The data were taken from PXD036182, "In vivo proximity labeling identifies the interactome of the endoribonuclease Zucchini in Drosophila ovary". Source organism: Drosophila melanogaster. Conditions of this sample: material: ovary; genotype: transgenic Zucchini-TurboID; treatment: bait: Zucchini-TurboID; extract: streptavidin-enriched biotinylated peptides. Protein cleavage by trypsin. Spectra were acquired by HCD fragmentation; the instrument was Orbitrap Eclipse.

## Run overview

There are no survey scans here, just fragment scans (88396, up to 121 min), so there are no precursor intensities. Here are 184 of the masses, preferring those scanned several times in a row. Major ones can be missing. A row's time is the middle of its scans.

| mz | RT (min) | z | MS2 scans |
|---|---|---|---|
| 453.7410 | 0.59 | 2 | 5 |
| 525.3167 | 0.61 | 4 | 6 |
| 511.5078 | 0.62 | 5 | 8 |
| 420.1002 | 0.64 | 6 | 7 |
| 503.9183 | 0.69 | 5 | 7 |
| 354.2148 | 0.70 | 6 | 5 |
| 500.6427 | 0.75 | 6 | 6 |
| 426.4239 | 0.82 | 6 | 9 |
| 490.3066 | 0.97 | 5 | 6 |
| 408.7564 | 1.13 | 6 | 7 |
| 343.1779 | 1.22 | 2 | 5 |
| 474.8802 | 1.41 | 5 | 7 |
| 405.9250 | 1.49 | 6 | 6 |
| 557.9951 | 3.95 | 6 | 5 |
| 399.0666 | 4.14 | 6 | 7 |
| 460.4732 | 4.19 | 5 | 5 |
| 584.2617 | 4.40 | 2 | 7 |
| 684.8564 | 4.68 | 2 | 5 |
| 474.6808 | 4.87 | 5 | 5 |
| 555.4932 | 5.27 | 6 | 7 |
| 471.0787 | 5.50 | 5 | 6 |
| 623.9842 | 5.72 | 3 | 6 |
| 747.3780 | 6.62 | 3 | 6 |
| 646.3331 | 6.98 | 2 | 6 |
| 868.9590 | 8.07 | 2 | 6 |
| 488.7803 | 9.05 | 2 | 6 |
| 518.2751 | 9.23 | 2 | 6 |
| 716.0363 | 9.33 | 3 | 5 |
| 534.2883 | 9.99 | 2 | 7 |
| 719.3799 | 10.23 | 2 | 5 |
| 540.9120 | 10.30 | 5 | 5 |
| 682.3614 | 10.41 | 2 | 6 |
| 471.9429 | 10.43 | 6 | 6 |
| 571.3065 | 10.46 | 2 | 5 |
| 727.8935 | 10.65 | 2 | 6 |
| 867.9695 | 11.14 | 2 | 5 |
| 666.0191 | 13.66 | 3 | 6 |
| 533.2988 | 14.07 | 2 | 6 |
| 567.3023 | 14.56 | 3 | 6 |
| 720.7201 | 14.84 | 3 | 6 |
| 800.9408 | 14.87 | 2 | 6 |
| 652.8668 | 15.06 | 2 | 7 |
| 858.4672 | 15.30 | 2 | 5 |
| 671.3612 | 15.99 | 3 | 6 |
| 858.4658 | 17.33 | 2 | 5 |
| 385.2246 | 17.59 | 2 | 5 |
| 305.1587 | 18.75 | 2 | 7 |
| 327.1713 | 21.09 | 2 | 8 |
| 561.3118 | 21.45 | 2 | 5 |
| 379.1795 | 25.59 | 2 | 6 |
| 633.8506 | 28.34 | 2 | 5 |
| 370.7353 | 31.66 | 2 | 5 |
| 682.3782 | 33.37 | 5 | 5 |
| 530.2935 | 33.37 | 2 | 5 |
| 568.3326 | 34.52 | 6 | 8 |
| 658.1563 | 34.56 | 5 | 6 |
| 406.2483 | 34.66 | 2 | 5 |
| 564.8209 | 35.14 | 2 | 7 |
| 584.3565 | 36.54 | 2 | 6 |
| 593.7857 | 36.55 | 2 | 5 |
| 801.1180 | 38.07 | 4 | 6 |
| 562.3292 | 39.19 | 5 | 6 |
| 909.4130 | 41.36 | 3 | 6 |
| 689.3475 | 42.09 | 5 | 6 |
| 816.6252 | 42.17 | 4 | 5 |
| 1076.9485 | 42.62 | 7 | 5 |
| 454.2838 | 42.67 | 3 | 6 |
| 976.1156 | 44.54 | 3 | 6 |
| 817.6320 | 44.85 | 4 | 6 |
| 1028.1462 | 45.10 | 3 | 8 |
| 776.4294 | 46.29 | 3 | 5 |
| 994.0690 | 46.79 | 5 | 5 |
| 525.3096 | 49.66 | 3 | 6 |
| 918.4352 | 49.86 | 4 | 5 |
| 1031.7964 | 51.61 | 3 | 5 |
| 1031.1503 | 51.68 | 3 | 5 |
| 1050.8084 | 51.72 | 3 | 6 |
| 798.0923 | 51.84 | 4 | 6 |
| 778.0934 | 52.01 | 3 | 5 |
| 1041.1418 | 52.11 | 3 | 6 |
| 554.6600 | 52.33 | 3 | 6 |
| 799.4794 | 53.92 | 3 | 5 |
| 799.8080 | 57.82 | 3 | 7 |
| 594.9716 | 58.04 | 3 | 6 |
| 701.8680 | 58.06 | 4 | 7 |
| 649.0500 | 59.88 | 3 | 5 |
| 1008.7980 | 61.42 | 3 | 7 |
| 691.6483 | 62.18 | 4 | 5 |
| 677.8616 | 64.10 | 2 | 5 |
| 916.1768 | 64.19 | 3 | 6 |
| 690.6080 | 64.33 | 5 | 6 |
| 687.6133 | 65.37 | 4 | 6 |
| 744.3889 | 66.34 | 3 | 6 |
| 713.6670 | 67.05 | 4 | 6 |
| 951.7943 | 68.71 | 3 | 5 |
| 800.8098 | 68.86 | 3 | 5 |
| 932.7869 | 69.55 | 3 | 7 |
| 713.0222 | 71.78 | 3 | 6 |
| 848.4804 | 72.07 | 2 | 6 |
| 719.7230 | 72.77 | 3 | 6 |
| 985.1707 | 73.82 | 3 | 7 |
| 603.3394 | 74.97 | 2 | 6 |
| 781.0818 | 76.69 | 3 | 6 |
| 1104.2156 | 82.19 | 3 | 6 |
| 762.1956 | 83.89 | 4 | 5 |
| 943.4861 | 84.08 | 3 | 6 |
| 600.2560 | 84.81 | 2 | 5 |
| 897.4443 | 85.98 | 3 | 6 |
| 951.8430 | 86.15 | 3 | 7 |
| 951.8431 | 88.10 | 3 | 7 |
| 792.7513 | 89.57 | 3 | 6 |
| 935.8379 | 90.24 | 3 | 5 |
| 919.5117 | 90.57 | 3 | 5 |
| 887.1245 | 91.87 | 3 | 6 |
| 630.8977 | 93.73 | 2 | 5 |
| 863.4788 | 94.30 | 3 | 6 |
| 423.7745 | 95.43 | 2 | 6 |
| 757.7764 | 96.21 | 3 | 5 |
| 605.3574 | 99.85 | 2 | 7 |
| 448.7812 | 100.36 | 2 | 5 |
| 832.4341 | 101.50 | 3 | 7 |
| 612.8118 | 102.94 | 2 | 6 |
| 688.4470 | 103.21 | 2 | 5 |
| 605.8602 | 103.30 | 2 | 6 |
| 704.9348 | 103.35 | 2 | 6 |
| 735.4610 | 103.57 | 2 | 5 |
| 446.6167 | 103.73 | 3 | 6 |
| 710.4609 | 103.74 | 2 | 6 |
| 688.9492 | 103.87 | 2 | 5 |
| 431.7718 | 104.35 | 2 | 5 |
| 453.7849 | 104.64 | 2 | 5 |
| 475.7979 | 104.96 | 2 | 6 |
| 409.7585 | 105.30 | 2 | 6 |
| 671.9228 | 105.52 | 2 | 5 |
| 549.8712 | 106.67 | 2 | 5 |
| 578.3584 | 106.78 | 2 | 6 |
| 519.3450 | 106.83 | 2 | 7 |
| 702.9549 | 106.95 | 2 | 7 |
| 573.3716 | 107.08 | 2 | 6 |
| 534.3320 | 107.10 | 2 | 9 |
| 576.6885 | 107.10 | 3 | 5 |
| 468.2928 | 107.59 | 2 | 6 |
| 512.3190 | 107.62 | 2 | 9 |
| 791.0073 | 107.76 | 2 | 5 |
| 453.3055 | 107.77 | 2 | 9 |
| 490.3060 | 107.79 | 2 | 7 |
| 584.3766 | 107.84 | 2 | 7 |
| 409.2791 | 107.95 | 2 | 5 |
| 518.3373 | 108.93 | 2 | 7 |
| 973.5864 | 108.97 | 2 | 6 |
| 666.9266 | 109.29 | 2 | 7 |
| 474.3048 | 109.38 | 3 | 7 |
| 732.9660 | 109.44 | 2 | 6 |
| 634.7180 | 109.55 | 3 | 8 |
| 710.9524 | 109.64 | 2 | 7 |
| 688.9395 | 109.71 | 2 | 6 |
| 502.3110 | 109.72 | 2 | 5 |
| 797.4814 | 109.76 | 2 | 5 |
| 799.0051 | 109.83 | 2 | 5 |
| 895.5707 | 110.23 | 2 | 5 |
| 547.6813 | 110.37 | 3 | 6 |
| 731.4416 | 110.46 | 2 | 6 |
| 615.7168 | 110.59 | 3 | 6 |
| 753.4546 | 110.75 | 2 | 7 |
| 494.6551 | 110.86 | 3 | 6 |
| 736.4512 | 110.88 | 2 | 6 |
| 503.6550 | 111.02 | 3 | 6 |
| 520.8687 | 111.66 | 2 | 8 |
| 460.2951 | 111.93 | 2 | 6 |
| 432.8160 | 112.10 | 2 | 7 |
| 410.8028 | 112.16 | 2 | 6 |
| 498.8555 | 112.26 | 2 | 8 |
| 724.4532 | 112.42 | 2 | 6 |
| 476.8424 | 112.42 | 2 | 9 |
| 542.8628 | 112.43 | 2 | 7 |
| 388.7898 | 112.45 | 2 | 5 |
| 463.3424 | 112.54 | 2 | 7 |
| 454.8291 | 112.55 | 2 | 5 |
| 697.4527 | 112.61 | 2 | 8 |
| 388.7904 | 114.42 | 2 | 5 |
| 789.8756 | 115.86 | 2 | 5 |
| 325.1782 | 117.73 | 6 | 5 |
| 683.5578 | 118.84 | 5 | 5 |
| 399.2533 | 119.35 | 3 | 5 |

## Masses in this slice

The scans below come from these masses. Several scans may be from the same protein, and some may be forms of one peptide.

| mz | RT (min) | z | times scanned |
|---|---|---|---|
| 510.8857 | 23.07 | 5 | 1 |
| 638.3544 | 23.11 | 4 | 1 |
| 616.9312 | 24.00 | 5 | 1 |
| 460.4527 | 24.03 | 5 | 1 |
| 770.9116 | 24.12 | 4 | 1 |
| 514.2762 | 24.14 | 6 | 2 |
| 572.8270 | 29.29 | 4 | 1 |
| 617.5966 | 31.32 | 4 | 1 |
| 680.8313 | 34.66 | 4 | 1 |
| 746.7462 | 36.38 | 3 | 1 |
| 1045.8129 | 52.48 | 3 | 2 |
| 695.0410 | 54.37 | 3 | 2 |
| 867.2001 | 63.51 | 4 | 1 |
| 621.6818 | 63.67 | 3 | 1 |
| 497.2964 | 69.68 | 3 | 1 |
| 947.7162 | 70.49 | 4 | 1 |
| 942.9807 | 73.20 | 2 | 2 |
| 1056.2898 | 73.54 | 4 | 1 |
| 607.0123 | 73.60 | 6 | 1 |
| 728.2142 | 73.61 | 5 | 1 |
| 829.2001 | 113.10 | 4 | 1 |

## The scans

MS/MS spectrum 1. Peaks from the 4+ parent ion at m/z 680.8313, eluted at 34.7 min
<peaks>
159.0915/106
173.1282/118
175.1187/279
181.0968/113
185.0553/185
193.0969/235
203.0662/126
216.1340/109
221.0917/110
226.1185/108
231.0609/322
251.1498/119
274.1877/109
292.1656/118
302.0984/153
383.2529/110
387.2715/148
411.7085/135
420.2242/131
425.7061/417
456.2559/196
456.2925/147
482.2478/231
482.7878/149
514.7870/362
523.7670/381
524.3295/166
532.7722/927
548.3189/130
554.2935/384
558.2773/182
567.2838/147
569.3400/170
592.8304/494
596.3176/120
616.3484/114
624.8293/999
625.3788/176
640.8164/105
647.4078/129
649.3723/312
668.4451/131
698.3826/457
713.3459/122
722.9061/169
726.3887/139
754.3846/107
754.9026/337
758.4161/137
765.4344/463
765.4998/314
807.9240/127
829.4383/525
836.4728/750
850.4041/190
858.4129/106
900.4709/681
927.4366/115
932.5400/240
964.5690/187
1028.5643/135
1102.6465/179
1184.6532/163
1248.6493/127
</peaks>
Proposed sequence: IRADIEC[+57.0215]SC[+57.0215]YGYEGIDAVKASLTK selected as M+1 (prob. 0.90)
Explained peaks: {"456.26": "b4", "569.34": "b5", "616.35": "y12++", "647.41": "y6", "698.38": "b6", "726.39": "y14++", "807.92": "y15++", "858.41": "b7", "927.44": "b8-H2O", "932.54": "y9", "1102.65": "y11"}

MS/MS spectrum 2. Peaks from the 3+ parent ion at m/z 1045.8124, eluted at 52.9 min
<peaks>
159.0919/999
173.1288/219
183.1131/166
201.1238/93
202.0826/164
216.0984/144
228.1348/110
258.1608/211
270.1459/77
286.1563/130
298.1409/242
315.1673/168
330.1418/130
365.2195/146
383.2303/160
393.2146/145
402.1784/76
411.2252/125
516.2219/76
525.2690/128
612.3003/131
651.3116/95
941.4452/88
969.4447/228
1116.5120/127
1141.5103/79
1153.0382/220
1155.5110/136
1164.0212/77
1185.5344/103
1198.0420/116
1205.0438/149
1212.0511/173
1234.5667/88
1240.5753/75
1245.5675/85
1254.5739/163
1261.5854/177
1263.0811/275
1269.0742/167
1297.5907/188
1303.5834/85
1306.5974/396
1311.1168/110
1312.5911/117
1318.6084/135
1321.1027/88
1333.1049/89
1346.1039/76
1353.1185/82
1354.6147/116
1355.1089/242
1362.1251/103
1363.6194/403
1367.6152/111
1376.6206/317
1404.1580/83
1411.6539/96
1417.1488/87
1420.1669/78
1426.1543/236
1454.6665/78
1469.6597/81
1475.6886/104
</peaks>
Proposed sequence: no confident match

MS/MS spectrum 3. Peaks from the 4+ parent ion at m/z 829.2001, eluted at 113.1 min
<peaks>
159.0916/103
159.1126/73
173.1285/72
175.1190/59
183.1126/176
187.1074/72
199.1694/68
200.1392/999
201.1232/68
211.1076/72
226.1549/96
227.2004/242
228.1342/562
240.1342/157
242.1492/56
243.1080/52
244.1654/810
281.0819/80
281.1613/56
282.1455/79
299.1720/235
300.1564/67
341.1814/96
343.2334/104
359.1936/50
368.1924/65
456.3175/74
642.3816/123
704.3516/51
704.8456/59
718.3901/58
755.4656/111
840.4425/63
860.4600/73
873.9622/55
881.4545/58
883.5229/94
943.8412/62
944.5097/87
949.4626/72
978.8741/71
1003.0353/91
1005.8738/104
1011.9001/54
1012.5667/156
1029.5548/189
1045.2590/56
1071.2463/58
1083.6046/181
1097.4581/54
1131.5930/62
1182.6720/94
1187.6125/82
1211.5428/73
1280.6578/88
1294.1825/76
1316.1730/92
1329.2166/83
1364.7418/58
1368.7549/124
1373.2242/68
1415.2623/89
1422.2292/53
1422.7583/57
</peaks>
Proposed sequence: NLASVTASDLDTVKRNFIWVAEQLADIVPK (prob. 0.99)
Explained peaks: {"159.09": "W immonium", "159.11": "internal SV-CO", "173.13": "internal VT-CO", "183.11": "internal VT-H2O", "187.11": "internal SV", "200.14": "a2", "201.12": "internal VT", "211.11": "b2-NH3", "226.15": "y2-H2O", "228.13": "b2", "242.15": "internal QL", "244.17": "y2", "281.16": "b3-H2O", "282.15": "b3-NH3", "299.17": "b3", "300.16": "internal VAE", "343.23": "y3", "359.19": "internal ASVT", "368.19": "b4-H2O", "456.32": "y4", "642.38": "y6", "755.47": "y7", "883.52": "y8", "943.84": "y25+++", "1005.87": "y27+++", "1012.57": "y9", "1029.55": "y28+++", "1083.60": "y10", "1182.67": "y11", "1329.22": "y23++", "1364.74": "y24++", "1368.75": "y12", "1415.26": "y25++"}

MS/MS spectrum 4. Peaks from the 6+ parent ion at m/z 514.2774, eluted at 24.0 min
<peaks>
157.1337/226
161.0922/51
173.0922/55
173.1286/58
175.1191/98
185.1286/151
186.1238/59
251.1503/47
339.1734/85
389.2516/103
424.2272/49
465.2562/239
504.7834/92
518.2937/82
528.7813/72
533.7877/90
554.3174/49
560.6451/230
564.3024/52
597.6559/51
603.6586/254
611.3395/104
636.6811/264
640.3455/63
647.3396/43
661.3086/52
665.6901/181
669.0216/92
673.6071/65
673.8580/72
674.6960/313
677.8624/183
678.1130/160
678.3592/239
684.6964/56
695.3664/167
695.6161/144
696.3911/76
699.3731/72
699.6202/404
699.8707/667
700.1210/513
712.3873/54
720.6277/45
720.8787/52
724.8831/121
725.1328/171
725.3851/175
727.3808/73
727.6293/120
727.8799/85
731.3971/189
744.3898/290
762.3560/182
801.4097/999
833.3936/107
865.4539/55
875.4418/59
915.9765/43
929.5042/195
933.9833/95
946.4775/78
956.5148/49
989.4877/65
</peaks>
Proposed sequence: IATSC[+57.0215]RSLGLNVELRVSSAHKGPEETLR (prob. 0.99)
Explained peaks: {"157.13": "a2", "173.09": "internal AT", "175.12": "y1", "185.13": "b2", "186.12": "y3-H2O++", "389.25": "y3", "424.23": "internal SAHK", "465.26": "y8++", "518.29": "y4", "533.79": "y9++", "560.65": "y15+++", "603.66": "y16+++", "636.68": "y17+++", "647.34": "y5", "674.70": "y18+++", "712.39": "y19+++", "731.40": "y20+++", "744.39": "y6", "801.41": "y7", "929.50": "y8", "946.48": "b9"}

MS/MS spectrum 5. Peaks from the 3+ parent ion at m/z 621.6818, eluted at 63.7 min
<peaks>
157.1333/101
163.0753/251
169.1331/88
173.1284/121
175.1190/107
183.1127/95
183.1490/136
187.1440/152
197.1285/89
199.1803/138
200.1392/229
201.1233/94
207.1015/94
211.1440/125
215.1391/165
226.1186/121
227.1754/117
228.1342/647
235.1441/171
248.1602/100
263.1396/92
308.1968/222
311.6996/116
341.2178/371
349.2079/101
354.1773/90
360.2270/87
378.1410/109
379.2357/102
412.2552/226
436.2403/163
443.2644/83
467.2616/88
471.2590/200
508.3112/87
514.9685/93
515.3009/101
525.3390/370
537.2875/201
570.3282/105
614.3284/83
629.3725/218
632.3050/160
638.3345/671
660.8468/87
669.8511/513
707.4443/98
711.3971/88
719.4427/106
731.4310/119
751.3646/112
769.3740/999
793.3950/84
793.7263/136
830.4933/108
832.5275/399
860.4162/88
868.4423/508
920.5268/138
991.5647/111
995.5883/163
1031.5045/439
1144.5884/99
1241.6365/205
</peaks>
Proposed sequence: INLIAPPLYVMTTSTTK (prob. 0.98)
Explained peaks: {"183.15": "internal PL-CO", "199.18": "internal LI-CO", "200.14": "a2", "211.14": "internal PL", "227.18": "internal LI", "228.13": "b2", "235.14": "internal YV-CO", "248.16": "y2", "263.14": "internal YV", "308.20": "internal PPL", "341.22": "b3", "349.21": "y3", "379.24": "internal IAPP", "412.26": "internal NLIA", "436.24": "y4", "471.26": "internal PPLY", "508.31": "b5-NH3", "525.34": "b5", "537.29": "y5", "570.33": "internal PPLYV", "638.33": "y6", "660.85": "y12-H2O++", "669.85": "y12++", "719.44": "b7", "751.36": "y7-H2O", "769.37": "y7", "832.53": "b8", "868.44": "y8", "995.59": "b9", "1031.50": "y9", "1144.59": "y10", "1241.64": "y11"}
Apparently also in the isolation window: KVASMDVELTVEERNLLSVAYKNVIGAR/5 at m/z 621.74, with y1 175.12, y6 629.37, b6 632.31, b8 860.42, y8 920.53, y9 991.56

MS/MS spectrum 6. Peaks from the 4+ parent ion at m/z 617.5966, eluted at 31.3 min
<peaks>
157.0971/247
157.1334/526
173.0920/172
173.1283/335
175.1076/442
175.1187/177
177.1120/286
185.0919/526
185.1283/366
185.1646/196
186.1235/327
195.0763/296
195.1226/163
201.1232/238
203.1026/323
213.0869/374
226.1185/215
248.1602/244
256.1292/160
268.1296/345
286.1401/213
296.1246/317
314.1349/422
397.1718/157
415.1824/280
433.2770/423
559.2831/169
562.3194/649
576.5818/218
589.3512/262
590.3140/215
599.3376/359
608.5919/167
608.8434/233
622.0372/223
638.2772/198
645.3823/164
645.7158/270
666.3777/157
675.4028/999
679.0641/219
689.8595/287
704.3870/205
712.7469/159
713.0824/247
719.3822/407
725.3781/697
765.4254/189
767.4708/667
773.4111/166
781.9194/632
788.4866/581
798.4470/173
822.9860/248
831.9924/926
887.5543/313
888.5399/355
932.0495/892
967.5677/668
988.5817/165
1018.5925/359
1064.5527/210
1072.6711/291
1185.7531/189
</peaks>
Proposed sequence: [+42.0106]-STTTTASIEGYKLGKVIIEGKTK (prob. 0.99)
Explained peaks: {"173.09": "internal TA", "173.13": "internal SI-CO", "186.12": "internal GK", "201.12": "internal SI", "203.10": "a2", "213.09": "b2-H2O", "248.16": "y2", "314.13": "b3-H2O", "415.18": "b4-H2O", "433.28": "y4", "562.32": "y5", "645.38": "y18+++", "645.72": "y18+++ 13C", "675.40": "y6", "679.06": "y19+++", "712.75": "y20+++", "713.08": "y20+++ 13C", "767.47": "y14++", "788.49": "y7", "822.99": "y15-H2O++", "831.99": "y15++", "887.55": "y8", "888.54": "y16++", "932.05": "y17++", "967.57": "y18++", "1072.67": "y10", "1185.75": "y11"}

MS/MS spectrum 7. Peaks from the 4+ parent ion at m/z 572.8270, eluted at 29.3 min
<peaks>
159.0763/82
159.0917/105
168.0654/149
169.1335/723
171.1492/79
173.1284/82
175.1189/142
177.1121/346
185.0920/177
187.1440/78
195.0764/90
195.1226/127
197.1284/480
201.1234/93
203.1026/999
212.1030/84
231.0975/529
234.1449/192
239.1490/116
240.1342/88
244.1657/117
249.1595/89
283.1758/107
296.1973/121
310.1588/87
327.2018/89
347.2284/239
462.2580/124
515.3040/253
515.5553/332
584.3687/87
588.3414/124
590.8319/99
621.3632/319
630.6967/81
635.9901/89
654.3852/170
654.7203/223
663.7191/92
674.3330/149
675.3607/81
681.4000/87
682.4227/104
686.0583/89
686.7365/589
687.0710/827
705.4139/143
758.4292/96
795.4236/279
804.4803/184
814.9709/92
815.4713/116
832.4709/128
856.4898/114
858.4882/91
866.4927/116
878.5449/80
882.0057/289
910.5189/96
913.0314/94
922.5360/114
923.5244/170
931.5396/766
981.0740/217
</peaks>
Proposed sequence: TEPVVVIRVDKEKGYIDLSK (prob. 0.99)
Explained peaks: {"169.13": "internal PV-CO", "173.13": "internal LS-CO", "197.13": "internal PV", "201.12": "internal LS", "203.10": "a2", "231.10": "b2", "234.14": "y2", "296.20": "internal PVV", "347.23": "y3", "462.26": "y4", "515.30": "y18++++", "515.56": "y18++++ 13C", "588.34": "y15+++", "590.83": "y10++", "621.36": "y16+++", "654.39": "y17+++", "654.72": "y17+++ 13C", "686.74": "y18+++", "687.07": "y18+++ 13C", "795.42": "y7", "832.47": "y14++", "882.01": "y15++", "922.54": "y16-H2O++", "923.52": "y8", "931.54": "y16++", "981.07": "y17++"}

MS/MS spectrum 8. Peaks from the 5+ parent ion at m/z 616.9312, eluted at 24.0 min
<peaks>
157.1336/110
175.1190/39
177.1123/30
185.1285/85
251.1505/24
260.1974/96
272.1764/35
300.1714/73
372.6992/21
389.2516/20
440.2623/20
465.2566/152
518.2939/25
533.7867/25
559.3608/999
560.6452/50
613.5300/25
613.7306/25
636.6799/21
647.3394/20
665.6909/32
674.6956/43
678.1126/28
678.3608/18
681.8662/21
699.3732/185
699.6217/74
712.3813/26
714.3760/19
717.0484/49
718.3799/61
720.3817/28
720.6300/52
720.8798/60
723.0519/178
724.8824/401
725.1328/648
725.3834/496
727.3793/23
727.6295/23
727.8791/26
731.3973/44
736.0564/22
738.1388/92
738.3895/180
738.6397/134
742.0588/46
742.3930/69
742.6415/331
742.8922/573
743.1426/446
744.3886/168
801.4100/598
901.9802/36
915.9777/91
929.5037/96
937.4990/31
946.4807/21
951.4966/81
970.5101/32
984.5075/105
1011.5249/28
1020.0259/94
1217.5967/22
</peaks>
The same neutral mass as scan 4, at another charge and at about the same time. Shared peaks include scan 4's y7, y8, y8++, y9++, y15+++, y17+++, y18+++ and y20+++.
Proposed sequence: IATSC[+57.0215]RSLGLNVELRVSSAHKGPEETLR (prob. 0.99)
Explained peaks: {"157.13": "a2", "175.12": "y1", "185.13": "b2", "372.70": "y6++", "389.25": "y3", "465.26": "y8++", "518.29": "y4", "533.79": "y9++", "560.65": "y15+++", "613.53": "prec-NH3^5", "613.73": "prec-NH3^5 13C", "636.68": "y17+++", "647.34": "y5", "674.70": "y18+++", "731.40": "y20+++", "744.39": "y6", "801.41": "y7", "929.50": "y8", "946.48": "b9"}

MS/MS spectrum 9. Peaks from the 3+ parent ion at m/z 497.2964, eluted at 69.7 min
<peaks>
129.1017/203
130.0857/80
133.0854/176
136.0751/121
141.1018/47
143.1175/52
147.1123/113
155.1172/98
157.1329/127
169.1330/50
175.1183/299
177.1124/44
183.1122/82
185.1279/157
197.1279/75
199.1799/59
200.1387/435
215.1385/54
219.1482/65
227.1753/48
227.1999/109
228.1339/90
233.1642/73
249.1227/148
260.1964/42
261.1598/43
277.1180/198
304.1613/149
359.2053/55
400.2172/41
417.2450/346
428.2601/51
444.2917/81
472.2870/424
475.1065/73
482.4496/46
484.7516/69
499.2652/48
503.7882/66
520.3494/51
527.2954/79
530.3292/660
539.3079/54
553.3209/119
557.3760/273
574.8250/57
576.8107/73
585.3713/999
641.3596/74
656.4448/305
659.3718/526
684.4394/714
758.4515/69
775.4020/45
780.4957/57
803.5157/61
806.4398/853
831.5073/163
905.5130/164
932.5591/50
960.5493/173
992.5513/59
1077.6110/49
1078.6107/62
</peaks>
Proposed sequence: RTTLLVFEILER (prob. 0.99)
Explained peaks: {"175.12": "y1", "197.13": "internal TL-H2O", "199.18": "internal LL-CO", "215.14": "internal TL", "227.18": "internal LL", "228.13": "b4-NH3++", "249.12": "internal FE-CO", "277.12": "internal FE", "304.16": "y2", "359.21": "b3", "400.22": "y3-NH3", "417.25": "y3", "444.29": "a4", "472.29": "b4", "530.33": "y4", "557.38": "a5", "585.37": "b5", "641.36": "y5-H2O", "656.44": "a6", "659.37": "y5", "684.44": "b6", "803.52": "a7", "806.44": "y6", "831.51": "b7", "905.51": "y7", "932.56": "a8", "960.55": "b8"}

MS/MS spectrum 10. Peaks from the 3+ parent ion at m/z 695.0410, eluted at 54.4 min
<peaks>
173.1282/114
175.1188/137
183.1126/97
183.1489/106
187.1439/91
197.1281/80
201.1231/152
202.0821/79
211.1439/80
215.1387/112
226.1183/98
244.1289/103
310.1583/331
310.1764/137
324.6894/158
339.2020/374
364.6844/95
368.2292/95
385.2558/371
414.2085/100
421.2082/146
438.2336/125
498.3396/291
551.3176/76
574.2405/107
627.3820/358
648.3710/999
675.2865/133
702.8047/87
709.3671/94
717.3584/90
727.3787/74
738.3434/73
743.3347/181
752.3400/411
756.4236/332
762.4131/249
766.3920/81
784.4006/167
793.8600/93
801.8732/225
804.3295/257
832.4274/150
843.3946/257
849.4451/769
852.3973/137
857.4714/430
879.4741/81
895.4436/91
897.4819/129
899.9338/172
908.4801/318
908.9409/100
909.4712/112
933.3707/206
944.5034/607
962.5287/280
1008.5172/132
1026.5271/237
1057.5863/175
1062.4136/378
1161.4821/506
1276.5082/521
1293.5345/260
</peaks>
Proposed sequence: ASLTK[+226.0776]GLELSTEELPIR (prob. 0.90)
Explained peaks: {"175.12": "y1", "368.23": "y3-NH3", "385.26": "y3", "498.34": "y4", "627.38": "y5", "709.37": "b5-H2O", "727.38": "b5", "756.42": "y6", "766.39": "b6-H2O", "784.40": "b6", "857.47": "y7", "879.47": "b7-H2O", "897.48": "b7", "944.50": "y8", "1008.52": "b8-H2O", "1026.53": "b8", "1057.59": "y9"}

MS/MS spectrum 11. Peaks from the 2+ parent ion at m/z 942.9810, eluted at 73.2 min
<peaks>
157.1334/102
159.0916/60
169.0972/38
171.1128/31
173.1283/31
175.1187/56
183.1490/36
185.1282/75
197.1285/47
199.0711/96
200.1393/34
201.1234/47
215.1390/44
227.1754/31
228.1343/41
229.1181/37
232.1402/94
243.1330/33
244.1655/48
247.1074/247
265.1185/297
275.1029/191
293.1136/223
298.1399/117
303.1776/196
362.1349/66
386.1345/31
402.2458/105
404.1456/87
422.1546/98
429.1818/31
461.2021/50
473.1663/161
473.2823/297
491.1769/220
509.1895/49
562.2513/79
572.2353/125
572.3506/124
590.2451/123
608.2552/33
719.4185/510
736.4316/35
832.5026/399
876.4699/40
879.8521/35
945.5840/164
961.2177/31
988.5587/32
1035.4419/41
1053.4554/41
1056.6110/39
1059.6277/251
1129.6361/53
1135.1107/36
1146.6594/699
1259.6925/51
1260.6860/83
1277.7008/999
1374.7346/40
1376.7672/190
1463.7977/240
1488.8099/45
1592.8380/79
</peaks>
Proposed sequence: EYESVMSNLIFVAVAGR (prob. 0.99)
Explained peaks: {"171.11": "internal VA", "175.12": "y1", "200.14": "internal NL-CO", "227.18": "internal LI", "228.13": "internal NL", "232.14": "y2", "265.12": "a2", "275.10": "b2-H2O", "293.11": "b2", "303.18": "y3", "402.25": "y4", "404.15": "b3-H2O", "422.15": "b3", "473.28": "y5", "491.18": "b4-H2O", "509.19": "b4", "572.35": "y6", "590.25": "b5-H2O", "608.26": "b5", "719.42": "y7", "832.50": "y8", "945.58": "y9", "1035.44": "b9-H2O", "1053.46": "b9", "1059.63": "y10", "1129.64": "y11-NH3", "1146.66": "y11", "1259.69": "y12-H2O", "1260.69": "y12-NH3", "1277.70": "y12", "1376.77": "y13", "1463.80": "y14", "1592.84": "y15"}

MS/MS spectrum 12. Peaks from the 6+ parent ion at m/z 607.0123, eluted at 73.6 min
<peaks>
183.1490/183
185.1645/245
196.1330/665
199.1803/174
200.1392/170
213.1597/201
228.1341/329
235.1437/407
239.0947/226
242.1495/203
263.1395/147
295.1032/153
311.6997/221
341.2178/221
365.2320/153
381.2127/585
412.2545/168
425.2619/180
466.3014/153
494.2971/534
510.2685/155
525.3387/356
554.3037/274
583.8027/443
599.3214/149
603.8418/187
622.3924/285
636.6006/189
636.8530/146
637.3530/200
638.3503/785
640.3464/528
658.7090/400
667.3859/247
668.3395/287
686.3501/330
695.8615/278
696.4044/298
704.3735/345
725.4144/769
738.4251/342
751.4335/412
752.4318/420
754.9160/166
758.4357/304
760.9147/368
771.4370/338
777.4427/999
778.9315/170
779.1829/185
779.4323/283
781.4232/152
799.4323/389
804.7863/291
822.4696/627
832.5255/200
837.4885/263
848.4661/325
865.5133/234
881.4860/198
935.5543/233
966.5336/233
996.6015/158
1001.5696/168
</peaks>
Relative to scan 5, this peptide measures about 1774.01 Da heavier. The peaks in common include that scan's b2, b3, b5 and b8.
Proposed sequence: INLIAPPLYVMTTSTTKKTDGLKALEVAIEHIR (prob. 0.90)
Explained peaks: {"200.14": "a2", "228.13": "b2", "341.22": "b3", "412.25": "internal NLIA", "425.26": "y3", "525.34": "b5", "554.30": "y4", "622.39": "b6", "667.39": "y5", "738.43": "y6", "804.79": "y22+++", "832.53": "b8", "837.49": "y7", "848.47": "y23+++", "881.49": "y24+++", "966.53": "y8"}
Apparently also in the isolation window: VLTAAGGLSLLALGVYTAK/3 at m/z 606.70, with b2 213.16, y6 638.35, y7 751.43, y8 822.47, y9 935.55, b11 996.60

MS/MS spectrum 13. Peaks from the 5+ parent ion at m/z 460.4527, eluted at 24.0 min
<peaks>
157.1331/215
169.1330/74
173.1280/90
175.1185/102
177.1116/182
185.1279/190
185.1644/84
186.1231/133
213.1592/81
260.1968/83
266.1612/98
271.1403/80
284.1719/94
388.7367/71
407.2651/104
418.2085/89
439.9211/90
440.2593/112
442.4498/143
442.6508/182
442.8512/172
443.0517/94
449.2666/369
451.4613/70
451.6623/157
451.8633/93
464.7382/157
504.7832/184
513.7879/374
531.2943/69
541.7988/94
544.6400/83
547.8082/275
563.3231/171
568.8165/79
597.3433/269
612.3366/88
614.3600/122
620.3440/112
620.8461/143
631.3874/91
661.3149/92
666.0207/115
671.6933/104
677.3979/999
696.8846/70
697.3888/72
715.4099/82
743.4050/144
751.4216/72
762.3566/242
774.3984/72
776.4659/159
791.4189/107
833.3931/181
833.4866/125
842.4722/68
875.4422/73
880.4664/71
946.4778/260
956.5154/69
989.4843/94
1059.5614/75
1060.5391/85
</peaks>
Proposed sequence: IATSC[+57.0215]RSLGLNVELRVSSAHK (prob. 0.90)
Explained peaks: {"157.13": "a2", "185.13": "b2", "266.16": "y2-H2O", "284.17": "y2", "440.26": "y8-H2O++", "449.27": "y8++", "464.74": "b9-H2O++", "504.78": "y9-H2O++", "513.79": "y9++", "563.32": "y10++", "620.34": "y11++", "620.85": "y11++ 13C", "671.69": "y18+++", "696.88": "y13-NH3++", "697.39": "y13-NH3++ 13C", "946.48": "b9", "1059.56": "b10"}

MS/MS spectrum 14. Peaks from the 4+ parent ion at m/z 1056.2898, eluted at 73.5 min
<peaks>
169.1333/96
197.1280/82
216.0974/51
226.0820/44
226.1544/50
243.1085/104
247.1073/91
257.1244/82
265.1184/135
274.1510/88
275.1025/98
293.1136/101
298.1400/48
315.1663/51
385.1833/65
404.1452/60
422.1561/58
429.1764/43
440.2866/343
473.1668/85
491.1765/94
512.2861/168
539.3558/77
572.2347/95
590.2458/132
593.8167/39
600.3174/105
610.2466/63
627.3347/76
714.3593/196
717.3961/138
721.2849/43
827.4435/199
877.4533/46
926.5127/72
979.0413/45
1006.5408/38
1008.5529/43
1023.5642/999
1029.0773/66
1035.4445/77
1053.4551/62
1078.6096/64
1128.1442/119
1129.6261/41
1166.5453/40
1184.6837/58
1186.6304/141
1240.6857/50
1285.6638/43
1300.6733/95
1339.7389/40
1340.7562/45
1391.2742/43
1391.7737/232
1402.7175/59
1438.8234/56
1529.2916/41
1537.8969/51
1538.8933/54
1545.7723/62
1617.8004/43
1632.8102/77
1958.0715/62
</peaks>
Against scan 11, the neutral mass is about 2337.18 Da heavier. The peaks in common include that scan's b2, b3 and b9.
Proposed sequence: EYESVMSNLIFVAVAGRSNGLGPVVSGSTNYPVINC[+57.0215]PPVK (prob. 0.90)
Explained peaks: {"169.13": "internal PV-CO", "197.13": "internal PV", "216.10": "internal TN", "265.12": "a2", "275.10": "b2-H2O", "293.11": "b2", "315.17": "internal SNL", "404.15": "b3-H2O", "422.16": "b3", "440.29": "y4", "491.18": "b4-H2O", "512.29": "y9++", "590.25": "b5-H2O", "593.82": "y10++", "600.32": "y5", "714.36": "y6", "721.28": "b6-H2O", "827.44": "y7", "926.51": "y8", "1006.54": "y9-NH3", "1023.56": "y9", "1035.44": "b9-H2O", "1053.46": "b9", "1166.55": "b10", "1186.63": "y10", "1300.67": "y11", "1545.77": "y14", "1632.81": "y15"}

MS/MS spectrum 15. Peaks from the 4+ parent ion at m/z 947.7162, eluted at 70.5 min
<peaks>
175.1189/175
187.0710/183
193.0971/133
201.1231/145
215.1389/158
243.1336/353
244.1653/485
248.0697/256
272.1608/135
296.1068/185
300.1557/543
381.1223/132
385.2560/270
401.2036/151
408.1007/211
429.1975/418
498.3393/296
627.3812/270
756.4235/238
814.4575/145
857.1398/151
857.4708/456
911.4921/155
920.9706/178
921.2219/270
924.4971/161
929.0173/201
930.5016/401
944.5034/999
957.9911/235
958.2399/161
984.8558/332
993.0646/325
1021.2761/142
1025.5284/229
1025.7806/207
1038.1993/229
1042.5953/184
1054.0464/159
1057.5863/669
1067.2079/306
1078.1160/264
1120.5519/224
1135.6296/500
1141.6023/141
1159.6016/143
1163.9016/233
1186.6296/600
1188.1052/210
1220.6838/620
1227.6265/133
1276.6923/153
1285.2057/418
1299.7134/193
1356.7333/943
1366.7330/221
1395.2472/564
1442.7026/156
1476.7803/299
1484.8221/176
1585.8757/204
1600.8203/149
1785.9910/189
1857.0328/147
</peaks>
Compared with scan 10, the neutral mass is about 1704.73 Da heavier. Recurring here: scan 10's y1, y3, y4, y5, y6, y7, y8 and y9.
Proposed sequence: ADIEC[+57.0215]SC[+57.0215]YGYEGIDAVKASLTKGLELSTEELPIR (prob. 0.99)
Explained peaks: {"175.12": "y1", "187.07": "b2", "201.12": "internal SL", "215.14": "internal LT", "243.13": "internal IE", "248.07": "internal C[+57.0215]S", "272.16": "a3", "300.16": "b3", "381.12": "internal C[+57.0215]YG", "385.26": "y3", "401.20": "a4", "408.10": "internal C[+57.0215]SC[+57.0215]", "429.20": "b4", "498.34": "y4", "627.38": "y5", "756.42": "y6", "857.14": "y24+++", "857.47": "y7", "911.49": "y25+++", "929.02": "y17++", "930.50": "y26+++", "944.50": "y8", "984.86": "y27+++", "993.06": "y18++", "1038.20": "y28+++", "1042.60": "y19++", "1057.59": "y9", "1067.21": "y29+++", "1078.12": "y20++", "1120.55": "y30+++", "1135.63": "y21++", "1186.63": "y10", "1220.68": "y23++", "1276.69": "y24-NH3++", "1285.21": "y24++", "1299.71": "y11", "1356.73": "y12", "1366.73": "y25++", "1395.25": "y26++", "1476.78": "y27++", "1484.82": "y13", "1585.88": "y14", "1785.99": "y16", "1857.03": "y17"}

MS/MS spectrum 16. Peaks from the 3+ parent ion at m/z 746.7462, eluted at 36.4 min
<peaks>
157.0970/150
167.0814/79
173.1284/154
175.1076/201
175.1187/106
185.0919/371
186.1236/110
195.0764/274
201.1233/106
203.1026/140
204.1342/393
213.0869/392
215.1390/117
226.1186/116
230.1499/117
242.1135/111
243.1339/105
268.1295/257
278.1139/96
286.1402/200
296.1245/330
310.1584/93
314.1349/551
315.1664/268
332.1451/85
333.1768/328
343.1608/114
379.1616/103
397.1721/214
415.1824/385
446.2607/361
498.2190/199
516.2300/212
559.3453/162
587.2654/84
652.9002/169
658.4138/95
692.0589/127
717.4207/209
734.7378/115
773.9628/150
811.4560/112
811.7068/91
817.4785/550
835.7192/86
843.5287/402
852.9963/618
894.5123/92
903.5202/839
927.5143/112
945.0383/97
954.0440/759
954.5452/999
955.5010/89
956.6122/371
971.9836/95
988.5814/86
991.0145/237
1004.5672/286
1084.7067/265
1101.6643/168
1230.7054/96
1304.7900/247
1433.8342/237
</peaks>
Relative to scan 6, the neutral mass is about 229.14 Da lighter. Moved by the same mass: that scan's y4 to 204.13 (y2 here), y5 to 333.18 (y3 here), y6 to 446.26 (y4 here), y7 to 559.35 (y5 here), y8 to 658.41 (y6 here).
Proposed sequence: [+42.0106]-STTTTASIEGYKLGKVIIEGK (prob. 0.99)
Explained peaks: {"173.13": "internal SI-CO", "186.12": "y2-H2O", "201.12": "internal SI", "203.10": "a2", "204.13": "y2", "213.09": "b2-H2O", "215.14": "internal IE-CO", "243.13": "internal IE", "314.13": "b3-H2O", "315.17": "y3-H2O", "332.15": "b3", "333.18": "y3", "415.18": "b4-H2O", "446.26": "y4", "516.23": "b5-H2O", "559.35": "y5", "587.27": "b6-H2O", "652.90": "y12++", "658.41": "y6", "717.42": "y13++", "773.96": "y14++", "817.48": "y15++", "843.53": "y8", "853.00": "y16++", "894.51": "y17-H2O++", "903.52": "y17++", "945.04": "y18-H2O++", "954.04": "y18++", "954.55": "y18++ 13C", "956.61": "y9", "1004.57": "y19++", "1084.71": "y10", "1304.79": "y12", "1433.83": "y13"}

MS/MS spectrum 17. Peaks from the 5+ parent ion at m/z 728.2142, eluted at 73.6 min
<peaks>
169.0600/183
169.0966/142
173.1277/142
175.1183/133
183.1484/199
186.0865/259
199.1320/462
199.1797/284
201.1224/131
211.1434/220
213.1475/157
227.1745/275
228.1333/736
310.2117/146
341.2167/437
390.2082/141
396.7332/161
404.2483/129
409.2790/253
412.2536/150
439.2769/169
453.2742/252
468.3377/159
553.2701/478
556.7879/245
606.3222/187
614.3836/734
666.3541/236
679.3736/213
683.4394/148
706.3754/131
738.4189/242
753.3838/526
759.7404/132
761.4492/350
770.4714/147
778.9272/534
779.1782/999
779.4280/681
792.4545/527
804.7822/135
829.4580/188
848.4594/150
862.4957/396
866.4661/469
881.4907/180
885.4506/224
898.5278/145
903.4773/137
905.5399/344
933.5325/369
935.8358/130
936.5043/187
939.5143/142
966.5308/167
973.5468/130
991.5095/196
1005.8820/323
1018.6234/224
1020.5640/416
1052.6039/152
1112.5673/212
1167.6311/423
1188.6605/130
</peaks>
The same neutral mass as scan 12, in a different charge state and at about the same time. The peaks in common include that scan's b2, b3, y6, y8, y22+++, y23+++ and y24+++.
Proposed sequence: INLIAPPLYVMTTSTTKKTDGLKALEVAIEHIR (prob. 0.90)
Explained peaks: {"175.12": "y1", "228.13": "b2", "341.22": "b3", "738.42": "y6", "804.78": "y22+++", "848.46": "y23+++", "881.49": "y24+++", "935.84": "y25+++", "966.53": "y8", "973.55": "y26+++", "1005.88": "y27+++"}

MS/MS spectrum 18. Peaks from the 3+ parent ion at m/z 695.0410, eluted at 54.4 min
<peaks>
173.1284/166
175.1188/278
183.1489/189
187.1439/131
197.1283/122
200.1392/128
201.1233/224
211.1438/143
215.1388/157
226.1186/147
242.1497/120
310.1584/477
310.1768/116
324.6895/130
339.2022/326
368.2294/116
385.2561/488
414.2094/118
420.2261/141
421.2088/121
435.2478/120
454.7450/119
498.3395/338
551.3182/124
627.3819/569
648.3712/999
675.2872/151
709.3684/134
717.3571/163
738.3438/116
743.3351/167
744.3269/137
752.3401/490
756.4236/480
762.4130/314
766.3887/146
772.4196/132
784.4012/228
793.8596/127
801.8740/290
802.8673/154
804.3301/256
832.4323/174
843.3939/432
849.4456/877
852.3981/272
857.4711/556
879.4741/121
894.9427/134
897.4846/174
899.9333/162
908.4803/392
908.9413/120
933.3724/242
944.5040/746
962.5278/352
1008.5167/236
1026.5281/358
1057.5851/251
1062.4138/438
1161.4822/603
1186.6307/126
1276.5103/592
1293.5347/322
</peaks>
Same precursor as scan 10 and at about the same time. The peaks in common include scan 10's y1, y3, y4, y5, y6, y7, y8 and y9.
Proposed sequence: ASLTK[+226.0776]GLELSTEELPIR (prob. 0.85)
Explained peaks: {"175.12": "y1", "368.23": "y3-NH3", "385.26": "y3", "498.34": "y4", "627.38": "y5", "709.37": "b5-H2O", "756.42": "y6", "766.39": "b6-H2O", "784.40": "b6", "857.47": "y7", "879.47": "b7-H2O", "897.48": "b7", "944.50": "y8", "1008.52": "b8-H2O", "1026.53": "b8", "1057.59": "y9", "1186.63": "y10"}

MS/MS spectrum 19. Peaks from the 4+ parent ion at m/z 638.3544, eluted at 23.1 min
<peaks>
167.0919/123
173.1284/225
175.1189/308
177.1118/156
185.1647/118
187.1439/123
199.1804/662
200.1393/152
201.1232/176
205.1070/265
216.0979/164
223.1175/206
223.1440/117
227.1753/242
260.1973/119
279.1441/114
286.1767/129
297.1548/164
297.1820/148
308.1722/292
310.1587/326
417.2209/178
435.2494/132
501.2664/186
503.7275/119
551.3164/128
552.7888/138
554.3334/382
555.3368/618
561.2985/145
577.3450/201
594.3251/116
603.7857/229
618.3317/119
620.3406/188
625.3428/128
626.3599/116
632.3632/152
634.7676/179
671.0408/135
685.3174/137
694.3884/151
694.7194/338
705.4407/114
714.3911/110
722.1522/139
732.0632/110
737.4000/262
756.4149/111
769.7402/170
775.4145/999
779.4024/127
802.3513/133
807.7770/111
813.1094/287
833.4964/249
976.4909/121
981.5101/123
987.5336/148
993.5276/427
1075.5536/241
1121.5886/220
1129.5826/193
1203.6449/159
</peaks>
Proposed sequence: LLNEAGIRTAYVKQC[+57.0215]GAKAFIAR (prob. 0.99)
Explained peaks: {"175.12": "y1", "199.18": "a2", "227.18": "b2", "552.79": "y10-NH3++", "561.30": "y10++", "577.35": "y5", "625.34": "y11++", "694.39": "y19+++", "694.72": "y19+++ 13C", "705.44": "y6", "737.40": "y20+++", "756.41": "y13++", "775.41": "y21+++", "813.11": "y22+++", "833.50": "y8", "987.53": "b18++", "993.53": "y9", "1121.59": "y10"}

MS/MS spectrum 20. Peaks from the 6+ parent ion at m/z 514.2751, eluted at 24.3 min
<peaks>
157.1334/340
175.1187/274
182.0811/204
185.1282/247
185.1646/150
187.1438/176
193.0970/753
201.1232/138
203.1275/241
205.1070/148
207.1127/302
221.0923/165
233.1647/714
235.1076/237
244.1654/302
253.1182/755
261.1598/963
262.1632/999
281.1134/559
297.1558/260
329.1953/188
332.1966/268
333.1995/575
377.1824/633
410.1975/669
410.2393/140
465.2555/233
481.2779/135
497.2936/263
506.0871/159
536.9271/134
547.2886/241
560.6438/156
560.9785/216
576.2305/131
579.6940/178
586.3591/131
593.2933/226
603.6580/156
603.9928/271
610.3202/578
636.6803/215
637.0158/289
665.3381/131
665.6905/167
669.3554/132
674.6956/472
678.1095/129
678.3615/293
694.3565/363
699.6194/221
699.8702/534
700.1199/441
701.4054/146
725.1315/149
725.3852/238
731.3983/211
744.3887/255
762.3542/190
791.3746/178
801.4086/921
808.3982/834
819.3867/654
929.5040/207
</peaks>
The same neutral mass as scan 8, at another charge and at about the same time. The peaks in common include that scan's y6, y7, y8, y8++, y15+++, y17+++, y18+++ and y20+++.
Proposed sequence: IATSC[+57.0215]RSLGLNVELRVSSAHKGPEETLR (prob. 0.90)
Explained peaks: {"157.13": "a2", "175.12": "y1", "185.13": "b2", "465.26": "y8++", "560.64": "y15+++", "560.98": "y15+++ 13C", "603.66": "y16+++", "603.99": "y16+++ 13C", "636.68": "y17+++", "637.02": "y17+++ 13C", "674.70": "y18+++", "731.40": "y20+++", "744.39": "y6", "801.41": "y7", "929.50": "y8"}

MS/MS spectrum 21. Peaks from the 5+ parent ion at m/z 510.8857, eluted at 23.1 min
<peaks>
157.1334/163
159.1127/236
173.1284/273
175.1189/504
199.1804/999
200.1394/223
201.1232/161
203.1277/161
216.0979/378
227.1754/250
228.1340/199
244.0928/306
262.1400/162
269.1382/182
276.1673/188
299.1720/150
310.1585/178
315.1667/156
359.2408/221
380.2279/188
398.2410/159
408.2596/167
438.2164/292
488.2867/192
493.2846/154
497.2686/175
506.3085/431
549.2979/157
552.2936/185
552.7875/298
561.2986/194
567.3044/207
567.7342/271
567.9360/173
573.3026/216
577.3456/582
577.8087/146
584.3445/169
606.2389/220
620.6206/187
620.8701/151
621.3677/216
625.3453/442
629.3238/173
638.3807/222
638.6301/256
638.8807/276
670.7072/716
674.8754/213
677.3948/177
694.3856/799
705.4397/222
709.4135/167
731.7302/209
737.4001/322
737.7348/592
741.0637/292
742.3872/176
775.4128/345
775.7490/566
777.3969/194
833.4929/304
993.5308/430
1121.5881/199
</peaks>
Same neutral mass as scan 19, at another charge and at about the same time. Shared peaks include scan 19's y8, y9, y10, y10++, y11++, y19+++, y20+++ and y21+++.
Proposed sequence: LLNEAGIRTAYVKQC[+57.0215]GAKAFIAR (prob. 0.99)
Explained peaks: {"175.12": "y1", "199.18": "a2", "200.14": "internal AK", "216.10": "internal NE-CO", "227.18": "b2", "228.13": "internal LN", "244.09": "internal NE", "359.24": "y3", "380.23": "y7-NH3++", "497.27": "y9++", "506.31": "y4", "552.79": "y10-NH3++", "561.30": "y10++", "573.30": "b15+++", "577.35": "y5", "625.35": "y11++", "670.71": "y18+++", "674.88": "y12++", "694.39": "y19+++", "705.44": "y6", "737.40": "y20+++", "737.73": "y20+++ 13C", "775.41": "y21+++", "775.75": "y21+++ 13C", "833.49": "y8", "993.53": "y9", "1121.59": "y10"}

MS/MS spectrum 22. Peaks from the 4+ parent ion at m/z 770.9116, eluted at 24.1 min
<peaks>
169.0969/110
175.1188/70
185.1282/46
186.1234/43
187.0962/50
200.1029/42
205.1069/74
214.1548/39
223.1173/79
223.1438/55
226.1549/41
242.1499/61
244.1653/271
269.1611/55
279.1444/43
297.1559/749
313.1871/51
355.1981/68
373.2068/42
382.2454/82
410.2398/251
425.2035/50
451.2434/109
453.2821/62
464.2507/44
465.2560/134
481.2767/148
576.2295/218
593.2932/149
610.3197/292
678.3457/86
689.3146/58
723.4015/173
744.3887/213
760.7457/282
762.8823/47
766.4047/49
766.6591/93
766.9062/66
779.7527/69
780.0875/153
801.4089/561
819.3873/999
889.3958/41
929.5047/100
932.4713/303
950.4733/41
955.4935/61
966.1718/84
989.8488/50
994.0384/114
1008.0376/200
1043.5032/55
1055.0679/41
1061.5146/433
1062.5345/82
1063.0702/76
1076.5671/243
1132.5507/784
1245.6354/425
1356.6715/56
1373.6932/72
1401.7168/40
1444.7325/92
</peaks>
Same neutral mass as scan 8, at another charge and at about the same time. The peaks in common include scan 8's b2, y1, y6, y7, y8 and y8++.
Proposed sequence: IATSC[+57.0215]RSLGLNVELRVSSAHKGPEETLR (prob. 0.90)
Explained peaks: {"175.12": "y1", "185.13": "b2", "186.12": "y3-H2O++", "355.20": "b4-H2O", "373.21": "b4", "465.26": "y8++", "744.39": "y6", "760.75": "b21+++", "766.40": "prec-H2O++++", "766.66": "prec-NH3++++", "766.91": "prec-NH3++++ 13C", "779.75": "b22+++", "780.09": "b22+++ 13C", "801.41": "y7", "929.50": "y8", "966.17": "y26+++", "989.85": "y27+++", "1008.04": "b19++", "1076.57": "b20++", "1401.72": "b13"}

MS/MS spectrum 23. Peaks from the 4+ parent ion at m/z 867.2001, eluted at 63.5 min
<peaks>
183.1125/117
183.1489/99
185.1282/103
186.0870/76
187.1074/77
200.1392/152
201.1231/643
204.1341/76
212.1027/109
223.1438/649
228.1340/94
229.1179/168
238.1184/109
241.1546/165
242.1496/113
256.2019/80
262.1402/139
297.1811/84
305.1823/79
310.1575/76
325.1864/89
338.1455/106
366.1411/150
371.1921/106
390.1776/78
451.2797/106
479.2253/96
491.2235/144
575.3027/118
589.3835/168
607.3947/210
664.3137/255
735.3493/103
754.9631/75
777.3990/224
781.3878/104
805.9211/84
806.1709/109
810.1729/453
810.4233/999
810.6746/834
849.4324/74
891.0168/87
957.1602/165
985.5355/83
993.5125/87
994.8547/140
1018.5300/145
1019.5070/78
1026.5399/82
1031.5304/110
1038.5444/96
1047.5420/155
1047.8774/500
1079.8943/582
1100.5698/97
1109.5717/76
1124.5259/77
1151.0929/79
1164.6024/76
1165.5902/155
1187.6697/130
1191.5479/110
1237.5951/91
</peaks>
Proposed sequence: DLPSALALARESEATIERTNFAATYAKALEDK (prob. 0.90)
Explained peaks: {"201.12": "a2", "229.12": "b2", "262.14": "y2", "575.30": "y5", "810.17": "y30++++", "810.42": "y30++++ 13C", "810.67": "y30++++ 13C2", "957.16": "y26+++", "994.85": "y27+++", "1018.53": "y28+++", "1038.54": "y9", "1047.54": "y29+++", "1047.88": "y29+++ 13C", "1079.89": "y30+++", "1109.57": "y10"}
Apparently also in the isolation window: LAGEIVNKTLKAVIGLC[+57.0215]VVDASVREIC[+57.0215]TQGDNQLTEETGK/5 at m/z 866.65, with b2 185.13, y2 204.13, b3 242.15, y3 305.18, b4 371.19, y6 664.31, y7 777.40, y11 1191.55

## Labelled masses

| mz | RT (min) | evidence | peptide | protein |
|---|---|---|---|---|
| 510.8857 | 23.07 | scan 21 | LLNEAGIRTAYVKQC[+57.0215]GAKAFIAR | Paics |
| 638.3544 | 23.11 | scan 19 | LLNEAGIRTAYVKQC[+57.0215]GAKAFIAR | Paics |
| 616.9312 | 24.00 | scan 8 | IATSC[+57.0215]RSLGLNVELRVSSAHKGPEETLR | Paics |
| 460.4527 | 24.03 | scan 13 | IATSC[+57.0215]RSLGLNVELRVSSAHK | Paics |
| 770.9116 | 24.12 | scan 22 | IATSC[+57.0215]RSLGLNVELRVSSAHKGPEETLR | Paics |
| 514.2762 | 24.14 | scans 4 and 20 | IATSC[+57.0215]RSLGLNVELRVSSAHKGPEETLR | Paics |
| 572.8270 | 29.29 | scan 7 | TEPVVVIRVDKEKGYIDLSK | eIF2alpha |
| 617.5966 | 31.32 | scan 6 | [+42.0106]-STTTTASIEGYKLGKVIIEGKTK | Paics |
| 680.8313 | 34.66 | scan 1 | IRADIEC[+57.0215]SC[+57.0215]YGYEGIDAVKASLTK selected as M+1 | eIF2alpha |
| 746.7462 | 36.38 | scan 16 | [+42.0106]-STTTTASIEGYKLGKVIIEGK | Paics |
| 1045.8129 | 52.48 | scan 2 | not assigned | - |
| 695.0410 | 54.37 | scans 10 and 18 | ASLTK[+226.0776]GLELSTEELPIR | eIF2alpha |
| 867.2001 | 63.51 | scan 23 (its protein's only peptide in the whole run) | DLPSALALARESEATIERTNFAATYAKALEDK | gag (rests on one peptide) |
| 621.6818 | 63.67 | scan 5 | INLIAPPLYVMTTSTTK | eIF2alpha |
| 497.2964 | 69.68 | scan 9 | RTTLLVFEILER | Paics |
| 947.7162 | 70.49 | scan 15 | ADIEC[+57.0215]SC[+57.0215]YGYEGIDAVKASLTKGLELSTEELPIR | eIF2alpha |
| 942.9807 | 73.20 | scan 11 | EYESVMSNLIFVAVAGR | Paics |
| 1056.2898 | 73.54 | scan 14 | EYESVMSNLIFVAVAGRSNGLGPVVSGSTNYPVINC[+57.0215]PPVK | Paics |
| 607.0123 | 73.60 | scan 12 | INLIAPPLYVMTTSTTKKTDGLKALEVAIEHIR | eIF2alpha |
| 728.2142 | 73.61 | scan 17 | INLIAPPLYVMTTSTTKKTDGLKALEVAIEHIR | eIF2alpha |
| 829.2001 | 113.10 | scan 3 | NLASVTASDLDTVKRNFIWVAEQLADIVPK | Paics |

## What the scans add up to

- Scans 1, 5, 7, 10, 12, 15, 17 and 18: 6 peptides of Eukaryotic translation initiation factor 2 subunit 1 (eIF2alpha, P41374). These scans cover residues 67-86 and 189-257 of its 341 residues.
- Scans 3, 4, 6, 8, 9, 11, 13, 14, 16, 19, 20, 21 and 22: 9 peptides of Bifunctional phosphoribosylaminoimidazole carboxylase/phosphoribosylaminoimidazole succinocarboxamide synthetase (Paics, Q9I7S8). These scans cover residues 2-24, 72-94, 172-183, 237-266, 287-314 and 318-357 of its 429 residues.